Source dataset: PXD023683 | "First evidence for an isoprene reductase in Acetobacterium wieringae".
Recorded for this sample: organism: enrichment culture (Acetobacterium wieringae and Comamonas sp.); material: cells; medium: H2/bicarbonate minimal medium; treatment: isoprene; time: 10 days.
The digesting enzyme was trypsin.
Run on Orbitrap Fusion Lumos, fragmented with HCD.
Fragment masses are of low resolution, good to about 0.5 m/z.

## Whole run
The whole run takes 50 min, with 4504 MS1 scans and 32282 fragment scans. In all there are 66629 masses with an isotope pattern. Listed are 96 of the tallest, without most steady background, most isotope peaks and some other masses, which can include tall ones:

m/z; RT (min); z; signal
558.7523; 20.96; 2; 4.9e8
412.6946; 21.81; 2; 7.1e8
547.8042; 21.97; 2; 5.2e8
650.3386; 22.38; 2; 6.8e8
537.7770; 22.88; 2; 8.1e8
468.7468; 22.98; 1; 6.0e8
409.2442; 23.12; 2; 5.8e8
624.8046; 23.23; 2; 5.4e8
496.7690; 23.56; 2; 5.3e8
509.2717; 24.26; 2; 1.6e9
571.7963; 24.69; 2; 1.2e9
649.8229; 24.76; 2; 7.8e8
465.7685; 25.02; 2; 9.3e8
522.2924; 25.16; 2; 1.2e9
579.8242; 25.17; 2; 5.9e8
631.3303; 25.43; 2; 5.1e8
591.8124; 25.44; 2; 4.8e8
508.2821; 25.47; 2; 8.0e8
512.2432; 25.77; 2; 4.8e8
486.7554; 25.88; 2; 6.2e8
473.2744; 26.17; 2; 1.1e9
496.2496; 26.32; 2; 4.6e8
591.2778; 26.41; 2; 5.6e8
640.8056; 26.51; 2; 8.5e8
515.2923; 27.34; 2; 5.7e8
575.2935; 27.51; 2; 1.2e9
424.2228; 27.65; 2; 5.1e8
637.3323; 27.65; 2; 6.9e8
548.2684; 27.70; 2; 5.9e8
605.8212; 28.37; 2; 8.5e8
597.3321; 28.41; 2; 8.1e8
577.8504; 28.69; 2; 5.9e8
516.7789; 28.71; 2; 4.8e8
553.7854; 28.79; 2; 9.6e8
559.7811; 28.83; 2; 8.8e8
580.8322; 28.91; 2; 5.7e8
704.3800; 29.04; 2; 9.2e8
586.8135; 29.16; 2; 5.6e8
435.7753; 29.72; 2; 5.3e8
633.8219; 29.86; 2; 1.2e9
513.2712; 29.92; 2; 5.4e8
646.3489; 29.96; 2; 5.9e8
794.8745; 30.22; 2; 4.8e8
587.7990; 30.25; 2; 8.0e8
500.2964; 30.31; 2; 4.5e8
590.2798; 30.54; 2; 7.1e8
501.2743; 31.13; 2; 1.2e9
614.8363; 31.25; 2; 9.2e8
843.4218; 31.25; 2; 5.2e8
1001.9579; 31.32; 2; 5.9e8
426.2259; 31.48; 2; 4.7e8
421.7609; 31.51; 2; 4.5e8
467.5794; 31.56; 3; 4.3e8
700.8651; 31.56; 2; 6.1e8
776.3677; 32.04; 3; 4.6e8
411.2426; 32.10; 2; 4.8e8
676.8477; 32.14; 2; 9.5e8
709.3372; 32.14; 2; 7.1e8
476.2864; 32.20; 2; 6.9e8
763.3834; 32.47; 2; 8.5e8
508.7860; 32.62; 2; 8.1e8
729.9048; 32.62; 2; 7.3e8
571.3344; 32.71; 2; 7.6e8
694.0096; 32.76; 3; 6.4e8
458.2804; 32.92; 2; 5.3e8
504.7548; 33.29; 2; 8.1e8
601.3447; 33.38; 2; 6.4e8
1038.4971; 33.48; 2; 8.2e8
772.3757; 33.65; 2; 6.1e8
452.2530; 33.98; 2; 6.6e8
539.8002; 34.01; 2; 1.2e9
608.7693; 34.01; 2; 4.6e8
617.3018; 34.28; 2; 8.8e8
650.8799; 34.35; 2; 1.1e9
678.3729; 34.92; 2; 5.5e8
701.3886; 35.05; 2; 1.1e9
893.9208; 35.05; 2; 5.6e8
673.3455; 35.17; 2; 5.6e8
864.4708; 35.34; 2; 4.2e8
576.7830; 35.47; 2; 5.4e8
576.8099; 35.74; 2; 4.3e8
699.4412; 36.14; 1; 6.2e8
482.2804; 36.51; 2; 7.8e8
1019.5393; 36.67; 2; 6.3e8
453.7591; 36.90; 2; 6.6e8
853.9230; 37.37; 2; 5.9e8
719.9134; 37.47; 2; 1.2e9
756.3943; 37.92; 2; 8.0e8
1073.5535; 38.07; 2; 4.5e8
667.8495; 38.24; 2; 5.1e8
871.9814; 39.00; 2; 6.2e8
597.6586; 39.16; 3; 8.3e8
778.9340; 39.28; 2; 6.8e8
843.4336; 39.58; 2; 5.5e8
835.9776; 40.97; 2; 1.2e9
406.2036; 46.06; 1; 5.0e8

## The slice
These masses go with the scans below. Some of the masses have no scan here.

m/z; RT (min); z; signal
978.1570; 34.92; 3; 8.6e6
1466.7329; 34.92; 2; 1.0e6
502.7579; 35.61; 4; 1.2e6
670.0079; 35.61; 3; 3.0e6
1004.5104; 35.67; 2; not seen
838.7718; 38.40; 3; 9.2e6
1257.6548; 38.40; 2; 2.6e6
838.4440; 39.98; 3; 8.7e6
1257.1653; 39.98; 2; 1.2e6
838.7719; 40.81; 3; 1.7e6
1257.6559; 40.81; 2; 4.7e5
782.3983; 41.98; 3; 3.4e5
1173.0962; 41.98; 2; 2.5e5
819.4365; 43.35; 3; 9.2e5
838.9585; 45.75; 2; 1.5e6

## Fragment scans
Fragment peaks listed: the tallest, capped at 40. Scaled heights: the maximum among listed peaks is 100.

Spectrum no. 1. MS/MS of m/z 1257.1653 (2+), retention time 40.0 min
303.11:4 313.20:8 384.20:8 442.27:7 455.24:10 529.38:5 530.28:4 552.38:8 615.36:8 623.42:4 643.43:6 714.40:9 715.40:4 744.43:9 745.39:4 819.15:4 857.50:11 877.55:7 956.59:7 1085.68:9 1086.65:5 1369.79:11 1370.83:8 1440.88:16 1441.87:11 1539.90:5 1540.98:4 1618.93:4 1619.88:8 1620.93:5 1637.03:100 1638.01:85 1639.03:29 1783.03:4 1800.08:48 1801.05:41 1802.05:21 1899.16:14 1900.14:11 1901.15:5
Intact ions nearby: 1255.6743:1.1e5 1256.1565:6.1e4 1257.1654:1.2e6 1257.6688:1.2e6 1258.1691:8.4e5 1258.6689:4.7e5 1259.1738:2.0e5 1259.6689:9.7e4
Putative peptide: ALQAAC(+57.02)VYPVANGIEVLTNSPAVR
Certainty: 0.99
Assigned peaks: 313.20: b3 | 384.20: b4 | 442.27: y4 | 455.24: b5 | 529.38: y5 | 615.36: b6 | 643.43: y6 | 714.40: b7 | 715.40: b7 isotope | 744.43: y7 | 745.39: y7 isotope | 819.15: y16++ | 857.50: y8 | 877.55: b8 | 1085.68: y10 | 1086.65: y10 isotope | 1369.79: y13 | 1370.83: y13 isotope | 1440.88: y14 | 1441.87: y14 isotope | 1618.93: y16-H2O | 1619.88: y16-NH3 | 1620.93: y16-NH3 isotope | 1637.03: y16 | 1638.01: y16 isotope | 1783.03: y17-NH3 | 1800.08: y17 | 1801.05: y17 isotope | 1899.16: y18 | 1900.14: y18 isotope

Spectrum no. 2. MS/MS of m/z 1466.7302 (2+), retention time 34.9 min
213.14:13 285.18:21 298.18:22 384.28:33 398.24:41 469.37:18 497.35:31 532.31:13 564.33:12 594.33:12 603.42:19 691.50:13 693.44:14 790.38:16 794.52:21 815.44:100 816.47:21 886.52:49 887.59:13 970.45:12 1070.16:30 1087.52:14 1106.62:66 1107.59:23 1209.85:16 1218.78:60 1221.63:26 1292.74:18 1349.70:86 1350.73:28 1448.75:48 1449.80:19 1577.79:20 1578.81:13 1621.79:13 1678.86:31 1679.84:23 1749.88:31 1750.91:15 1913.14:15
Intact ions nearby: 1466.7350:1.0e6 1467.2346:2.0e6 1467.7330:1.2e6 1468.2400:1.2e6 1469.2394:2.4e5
Putative peptide: VIVGGAPVTPEYATEVGADGYAPDAGSAAVK
Certainty: 0.99
Assigned peaks: 213.14: b2 | 398.24: a5 | 469.37: a6 | 497.35: b6 | 532.31: y6 | 594.33: b7 | 603.42: y7 | 693.44: b8 | 794.52: b9 | 815.44: y9 | 816.47: y9 isotope | 886.52: y10 | 887.59: y10 isotope | 1070.16: y22++ | 1106.62: y12 | 1107.59: y12 isotope | 1209.85: y25-H2O++ | 1218.78: y25++ | 1221.63: y13 | 1292.74: y14 | 1349.70: y15 | 1350.73: y15 isotope | 1448.75: y16 | 1449.80: y16 isotope | 1577.79: y17 | 1578.81: y17 isotope | 1678.86: y18 | 1679.84: y18 isotope | 1749.88: y19 | 1750.91: y19 isotope | 1913.14: y20

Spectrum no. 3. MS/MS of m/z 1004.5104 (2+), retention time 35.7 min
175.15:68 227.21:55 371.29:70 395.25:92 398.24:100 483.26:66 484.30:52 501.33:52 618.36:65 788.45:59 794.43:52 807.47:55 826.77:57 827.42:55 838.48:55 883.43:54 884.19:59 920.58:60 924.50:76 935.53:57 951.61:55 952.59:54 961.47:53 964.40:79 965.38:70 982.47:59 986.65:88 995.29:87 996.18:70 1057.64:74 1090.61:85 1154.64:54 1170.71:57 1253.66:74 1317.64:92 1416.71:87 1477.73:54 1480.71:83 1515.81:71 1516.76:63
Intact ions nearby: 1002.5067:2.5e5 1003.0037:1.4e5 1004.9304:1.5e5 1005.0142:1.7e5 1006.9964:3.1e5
Putative peptide: IELHDDDIHLIALDGYR
Certainty: 0.99
Assigned peaks: 175.15: y1 | 395.25: y3 | 807.47: y7 | 838.48: b7 | 883.43: y15++ | 920.58: y8 | 951.61: b8 | 995.29: precursor-H2O++ | 1057.64: y9 | 1170.71: y10 | 1515.81: y13 | 1516.76: y13 isotope

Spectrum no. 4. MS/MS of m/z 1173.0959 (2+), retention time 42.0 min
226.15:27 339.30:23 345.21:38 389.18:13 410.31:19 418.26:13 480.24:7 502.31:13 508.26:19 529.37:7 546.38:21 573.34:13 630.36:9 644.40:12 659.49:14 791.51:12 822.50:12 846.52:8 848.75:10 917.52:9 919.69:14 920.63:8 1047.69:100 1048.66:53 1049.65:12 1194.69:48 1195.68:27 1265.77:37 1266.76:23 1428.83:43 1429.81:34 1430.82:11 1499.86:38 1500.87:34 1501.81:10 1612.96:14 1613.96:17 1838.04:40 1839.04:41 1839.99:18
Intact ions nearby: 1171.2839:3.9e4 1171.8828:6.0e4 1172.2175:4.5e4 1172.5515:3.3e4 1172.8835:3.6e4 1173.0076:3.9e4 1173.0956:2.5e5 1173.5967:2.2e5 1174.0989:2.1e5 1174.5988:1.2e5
Putative peptide: TDQYPQLAYAFPQYIQGLTK
Certainty: 0.99
Assigned peaks: 345.21: b3 | 418.26: y4 | 480.24: a4 | 508.26: b4 | 529.37: y5-NH3 | 546.38: y5 | 659.49: y6 | 822.50: y7 | 846.52: b7 | 917.52: b8 | 919.69: y16++ | 1047.69: y9 | 1048.66: y9 isotope | 1194.69: y10 | 1195.68: y10 isotope | 1265.77: y11 | 1266.76: y11 isotope | 1428.83: y12 | 1429.81: y12 isotope | 1499.86: y13 | 1500.87: y13 isotope | 1612.96: y14 | 1613.96: y14 isotope | 1838.04: y16 | 1839.04: y16 isotope

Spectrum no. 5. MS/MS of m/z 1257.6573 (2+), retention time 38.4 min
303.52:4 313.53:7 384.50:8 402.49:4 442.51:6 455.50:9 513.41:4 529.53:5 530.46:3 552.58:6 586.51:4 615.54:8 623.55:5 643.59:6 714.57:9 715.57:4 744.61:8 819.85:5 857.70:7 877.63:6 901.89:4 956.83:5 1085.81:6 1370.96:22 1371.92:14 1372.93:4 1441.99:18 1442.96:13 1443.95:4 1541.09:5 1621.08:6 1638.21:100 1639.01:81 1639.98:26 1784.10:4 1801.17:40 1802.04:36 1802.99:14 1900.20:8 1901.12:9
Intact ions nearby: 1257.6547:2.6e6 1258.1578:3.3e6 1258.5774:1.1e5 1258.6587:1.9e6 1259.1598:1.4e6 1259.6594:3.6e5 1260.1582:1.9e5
Compared with scan 1, the neutral mass is about 0.98 Da heavier. Shared peaks include scan 1's b7, b8, y4, y5, y6, y7, y8 and y10.
Putative peptide: ALQAAC(+57.02)VYPVAN(+0.98)GIEVLTNSPAVR
Certainty: 0.90
Assigned peaks: 313.53: b3 | 384.50: b4 | 442.51: y4 | 455.50: b5 | 529.53: y5 | 615.54: b6 | 643.59: y6 | 714.57: b7 | 715.57: b7 isotope | 744.61: y7 | 819.85: y16++ | 857.70: y8 | 877.63: b8 | 1085.81: y10 | 1370.96: y13 | 1371.92: y13 isotope | 1441.99: y14 | 1442.96: y14 isotope | 1541.09: y15 | 1621.08: y16-NH3 | 1638.21: y16 | 1639.01: y16 isotope | 1784.10: y17-NH3 | 1801.17: y17 | 1802.04: y17 isotope | 1900.20: y18 | 1901.12: y18 isotope

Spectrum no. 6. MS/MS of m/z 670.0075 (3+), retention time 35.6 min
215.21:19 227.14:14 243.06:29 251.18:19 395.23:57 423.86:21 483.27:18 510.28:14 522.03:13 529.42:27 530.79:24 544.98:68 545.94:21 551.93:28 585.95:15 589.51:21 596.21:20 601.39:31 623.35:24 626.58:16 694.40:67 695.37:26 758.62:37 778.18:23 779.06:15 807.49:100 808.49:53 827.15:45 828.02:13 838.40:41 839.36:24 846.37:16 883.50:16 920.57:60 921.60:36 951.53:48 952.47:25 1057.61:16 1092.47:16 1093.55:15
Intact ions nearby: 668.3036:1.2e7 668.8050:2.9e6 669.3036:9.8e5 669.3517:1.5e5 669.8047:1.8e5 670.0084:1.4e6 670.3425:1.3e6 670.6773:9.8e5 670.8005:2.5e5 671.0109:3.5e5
Same neutral mass as scan 3, in a different charge state and at about the same time. Recurring here: scan 3's b7, b8, y3, y7, y8, y9 and y15++.
Putative peptide: IELHDDDIHLIALDGYR
Certainty: 0.99
Assigned peaks: 215.21: a2 | 243.06: b2 | 395.23: y3 | 510.28: y4 | 529.42: y9++ | 544.98: b9++ | 551.93: y14+++ or b15-H2O+++ | 585.95: y10++ | 589.51: y15+++ | 601.39: b10++ | 623.35: y5 | 694.40: y6 | 695.37: y6 isotope | 758.62: y13++ | 807.49: y7 | 808.49: y7 isotope | 827.15: y14++ | 838.40: b7 | 839.36: b7 isotope | 883.50: y15++ | 920.57: y8 | 921.60: y8 isotope | 951.53: b8 | 952.47: b8 isotope | 1057.61: y9

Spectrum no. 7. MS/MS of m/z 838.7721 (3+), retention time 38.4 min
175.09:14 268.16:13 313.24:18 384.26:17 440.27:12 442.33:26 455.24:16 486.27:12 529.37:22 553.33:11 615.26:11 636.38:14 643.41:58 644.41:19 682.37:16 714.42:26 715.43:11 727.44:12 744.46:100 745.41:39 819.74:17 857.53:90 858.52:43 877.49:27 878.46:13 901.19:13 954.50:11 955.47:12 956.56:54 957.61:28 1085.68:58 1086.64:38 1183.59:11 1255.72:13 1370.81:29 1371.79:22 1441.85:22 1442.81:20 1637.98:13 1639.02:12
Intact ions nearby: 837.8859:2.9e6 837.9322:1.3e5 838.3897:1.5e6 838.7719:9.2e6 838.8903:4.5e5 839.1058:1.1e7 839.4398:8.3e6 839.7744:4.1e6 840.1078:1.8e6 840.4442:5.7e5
The same neutral mass as scan 5, at another charge and at about the same time. The peaks in common include scan 5's y6, y7, y8, y10, y13, y14, y16 and y16++.
Putative peptide: ALQAAC(+57.02)VYPVAN(+0.98)GIEVLTNSPAVR
Certainty: 0.98
Assigned peaks: 175.09: y1 | 313.24: b3 | 384.26: b4 | 442.33: y4 | 455.24: b5 | 529.37: y5 | 615.26: b6 | 643.41: y6 | 644.41: y6 isotope | 714.42: b7 | 727.44: y7-NH3 | 744.46: y7 | 745.41: y7 isotope | 819.74: y16++ | 857.53: y8 | 858.52: y8 isotope | 877.49: b8 | 878.46: b8 isotope | 901.19: y17++ | 956.56: y9 | 957.61: y9 isotope | 1085.68: y10 | 1086.64: y10 isotope | 1255.72: y12 | 1370.81: y13 | 1371.79: y13 isotope | 1441.85: y14 | 1442.81: y14 isotope | 1637.98: y16 | 1639.02: y16 isotope

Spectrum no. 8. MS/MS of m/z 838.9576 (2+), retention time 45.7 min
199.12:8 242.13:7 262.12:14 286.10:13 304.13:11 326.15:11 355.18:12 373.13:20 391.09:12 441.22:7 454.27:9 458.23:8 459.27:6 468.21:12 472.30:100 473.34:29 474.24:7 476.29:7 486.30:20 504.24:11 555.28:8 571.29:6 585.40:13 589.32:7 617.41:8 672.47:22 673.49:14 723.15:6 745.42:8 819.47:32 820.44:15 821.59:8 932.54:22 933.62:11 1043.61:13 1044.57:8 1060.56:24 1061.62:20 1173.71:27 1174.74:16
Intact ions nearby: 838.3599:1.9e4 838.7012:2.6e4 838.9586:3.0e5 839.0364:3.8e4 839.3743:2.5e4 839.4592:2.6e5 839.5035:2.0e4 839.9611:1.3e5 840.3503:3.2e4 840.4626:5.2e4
Putative peptide: SSESLLQLFSLPLDK
Certainty: 0.99
Assigned peaks: 262.12: y2 | 286.10: b3-H2O | 304.13: b3 | 373.13: b4-H2O | 391.09: b4 | 454.27: y4-H2O | 472.30: y4 | 473.34: y4 isotope | 476.29: a5 | 486.30: b5-H2O | 504.24: b5 | 585.40: y5 | 589.32: a6 | 617.41: b6 | 672.47: y6 | 745.42: b7 | 819.47: y7 | 820.44: y7 isotope | 932.54: y8 | 933.62: y8 isotope | 1043.61: y9-NH3 | 1044.57: y9-NH3 isotope | 1060.56: y9 | 1061.62: y9 isotope | 1173.71: y10 | 1174.74: y10 isotope

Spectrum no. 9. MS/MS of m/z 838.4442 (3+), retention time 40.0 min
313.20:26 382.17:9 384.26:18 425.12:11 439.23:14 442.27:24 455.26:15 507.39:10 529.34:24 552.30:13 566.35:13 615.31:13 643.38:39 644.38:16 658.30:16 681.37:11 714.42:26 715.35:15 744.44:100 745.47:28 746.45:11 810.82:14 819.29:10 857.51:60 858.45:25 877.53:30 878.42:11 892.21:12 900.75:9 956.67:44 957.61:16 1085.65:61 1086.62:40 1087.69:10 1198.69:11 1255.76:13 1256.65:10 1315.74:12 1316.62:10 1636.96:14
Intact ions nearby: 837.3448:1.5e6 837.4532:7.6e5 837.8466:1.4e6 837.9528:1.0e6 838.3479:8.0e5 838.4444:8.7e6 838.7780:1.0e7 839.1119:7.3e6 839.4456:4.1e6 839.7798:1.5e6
Same neutral mass as scan 1, in a different charge state and at about the same time. Shared peaks include that scan's y4, y5, y6, y7, y8, y10, y16 and y16++.
Putative peptide: ALQAAC(+57.02)VYPVANGIEVLTNSPAVR
Certainty: 0.99
Assigned peaks: 313.20: b3 | 384.26: b4 | 439.23: b8++ | 442.27: y4 | 455.26: b5 | 529.34: y5 | 615.31: b6 | 643.38: y6 | 644.38: y6 isotope | 658.30: b13++ | 714.42: b7 | 715.35: b7 isotope | 744.44: y7 | 745.47: y7 isotope | 819.29: y16++ | 857.51: y8 | 858.45: y8 isotope | 877.53: b8 | 878.42: b8 isotope | 900.75: y17++ | 956.67: y9 | 957.61: y9 isotope | 1085.65: y10 | 1086.62: y10 isotope | 1198.69: y11 | 1255.76: y12 | 1256.65: y12 isotope | 1315.74: b13 | 1316.62: b13 isotope | 1636.96: y16

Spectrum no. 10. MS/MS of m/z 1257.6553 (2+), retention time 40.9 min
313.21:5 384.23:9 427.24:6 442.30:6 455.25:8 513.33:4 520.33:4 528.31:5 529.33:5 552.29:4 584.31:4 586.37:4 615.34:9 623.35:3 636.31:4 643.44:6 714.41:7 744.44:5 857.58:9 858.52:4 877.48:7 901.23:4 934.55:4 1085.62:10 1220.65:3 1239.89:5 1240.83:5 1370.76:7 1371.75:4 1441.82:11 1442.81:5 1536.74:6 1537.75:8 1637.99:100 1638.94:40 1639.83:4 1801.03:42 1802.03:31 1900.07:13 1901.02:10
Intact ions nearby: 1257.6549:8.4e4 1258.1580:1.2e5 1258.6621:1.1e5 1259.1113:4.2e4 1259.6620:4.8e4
The same neutral mass as scan 7, at another charge, but 2 min later. Shared peaks include that scan's y6, y7, y8, y10, y13, y14, y16 and y17++.
Putative peptide: ALQAAC(+57.02)VYPVAN(+0.98)GIEVLTNSPAVR
Certainty: 0.90
Assigned peaks: 313.21: b3 | 384.23: b4 | 427.24: a5 | 442.30: y4 | 455.25: b5 | 529.33: y5 | 615.34: b6 | 643.44: y6 | 714.41: b7 | 744.44: y7 | 857.58: y8 | 858.52: y8 isotope | 877.48: b8 | 901.23: y17++ | 1085.62: y10 | 1370.76: y13 | 1371.75: y13 isotope | 1441.82: y14 | 1442.81: y14 isotope | 1637.99: y16 | 1638.94: y16 isotope | 1801.03: y17 | 1802.03: y17 isotope | 1900.07: y18 | 1901.02: y18 isotope

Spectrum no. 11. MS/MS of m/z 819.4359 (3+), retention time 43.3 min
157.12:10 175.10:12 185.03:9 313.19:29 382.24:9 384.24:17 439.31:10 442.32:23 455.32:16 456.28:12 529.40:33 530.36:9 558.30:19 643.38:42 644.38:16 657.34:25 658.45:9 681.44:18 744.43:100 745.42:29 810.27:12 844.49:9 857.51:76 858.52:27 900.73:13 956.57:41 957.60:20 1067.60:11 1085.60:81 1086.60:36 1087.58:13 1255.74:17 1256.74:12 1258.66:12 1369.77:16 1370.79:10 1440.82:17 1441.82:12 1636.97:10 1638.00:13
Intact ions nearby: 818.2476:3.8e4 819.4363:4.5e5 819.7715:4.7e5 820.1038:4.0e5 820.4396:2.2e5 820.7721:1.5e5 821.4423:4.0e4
Against scan 9, the neutral mass is about 57.02 Da lighter. The peaks in common include that scan's y6, y7, y8, y9, y10, y12, y16 and y17++. Shifted by that mass: scan 9's b6 to 558.30, b7 to 657.34, b13 to 1258.66.
Putative peptide: ALQAACVYPVANGIEVLTNSPAVR
Certainty: 0.99
Assigned peaks: 157.12: a2 or y1-H2O | 175.10: y1 | 185.03: b2 | 313.19: b3 | 384.24: b4 | 442.32: y4 | 455.32: b5 | 529.40: y5 | 530.36: y5 isotope | 558.30: b6 | 643.38: y6 | 644.38: y6 isotope | 657.34: b7 | 658.45: b7 isotope | 744.43: y7 | 745.42: y7 isotope | 857.51: y8 | 858.52: y8 isotope | 900.73: y17++ | 956.57: y9 | 957.60: y9 isotope | 1067.60: y10-H2O | 1085.60: y10 | 1086.60: y10 isotope | 1255.74: y12 | 1256.74: y12 isotope | 1258.66: b13 | 1369.77: y13 | 1370.79: y13 isotope | 1440.82: y14 | 1441.82: y14 isotope | 1636.97: y16 | 1638.00: y16 isotope

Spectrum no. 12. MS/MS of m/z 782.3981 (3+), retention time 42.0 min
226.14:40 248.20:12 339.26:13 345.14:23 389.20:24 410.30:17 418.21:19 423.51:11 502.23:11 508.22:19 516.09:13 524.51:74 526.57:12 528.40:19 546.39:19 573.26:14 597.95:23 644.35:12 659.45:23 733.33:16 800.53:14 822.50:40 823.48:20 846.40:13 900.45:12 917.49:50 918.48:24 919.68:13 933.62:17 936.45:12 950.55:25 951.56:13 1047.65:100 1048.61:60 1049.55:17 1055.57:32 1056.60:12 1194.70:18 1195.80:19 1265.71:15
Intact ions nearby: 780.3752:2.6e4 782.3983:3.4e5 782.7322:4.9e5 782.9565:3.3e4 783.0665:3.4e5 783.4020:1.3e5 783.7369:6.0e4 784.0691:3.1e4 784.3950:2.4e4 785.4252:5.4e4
Same neutral mass as scan 4, at another charge and at about the same time. The peaks in common include scan 4's b8, y4, y5, y6, y7, y9, y10 and y11.
Putative peptide: TDQYPQLAYAFPQYIQGLTK
Certainty: 0.99
Assigned peaks: 248.20: y2 | 345.14: b3 | 418.21: y4 | 508.22: b4 | 524.51: y9++ | 528.40: y5-H2O | 546.39: y5 | 597.95: y10++ | 659.45: y6 | 733.33: b6 | 822.50: y7 | 823.48: y7 isotope | 846.40: b7 | 900.45: b15++ or b8-NH3 | 917.49: b8 | 918.48: b8 isotope | 933.62: y8-NH3 | 950.55: y8 | 951.56: y8 isotope | 1047.65: y9 | 1048.61: y9 isotope | 1194.70: y10 | 1265.71: y11

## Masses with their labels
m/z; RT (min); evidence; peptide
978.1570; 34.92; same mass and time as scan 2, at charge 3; VIVGGAPVTPEYATEVGADGYAPDAGSAAVK
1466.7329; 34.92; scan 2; VIVGGAPVTPEYATEVGADGYAPDAGSAAVK
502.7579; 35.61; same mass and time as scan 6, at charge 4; IELHDDDIHLIALDGYR
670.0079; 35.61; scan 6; IELHDDDIHLIALDGYR
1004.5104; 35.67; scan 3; IELHDDDIHLIALDGYR
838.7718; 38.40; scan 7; ALQAAC(+57.02)VYPVAN(+0.98)GIEVLTNSPAVR
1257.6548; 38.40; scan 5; ALQAAC(+57.02)VYPVAN(+0.98)GIEVLTNSPAVR
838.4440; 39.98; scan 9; ALQAAC(+57.02)VYPVANGIEVLTNSPAVR
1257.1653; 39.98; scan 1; ALQAAC(+57.02)VYPVANGIEVLTNSPAVR
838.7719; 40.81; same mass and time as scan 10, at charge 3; ALQAAC(+57.02)VYPVAN(+0.98)GIEVLTNSPAVR
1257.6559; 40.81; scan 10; ALQAAC(+57.02)VYPVAN(+0.98)GIEVLTNSPAVR
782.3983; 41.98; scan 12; TDQYPQLAYAFPQYIQGLTK
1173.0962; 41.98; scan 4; TDQYPQLAYAFPQYIQGLTK
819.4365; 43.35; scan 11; ALQAACVYPVANGIEVLTNSPAVR
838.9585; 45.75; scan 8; SSESLLQLFSLPLDK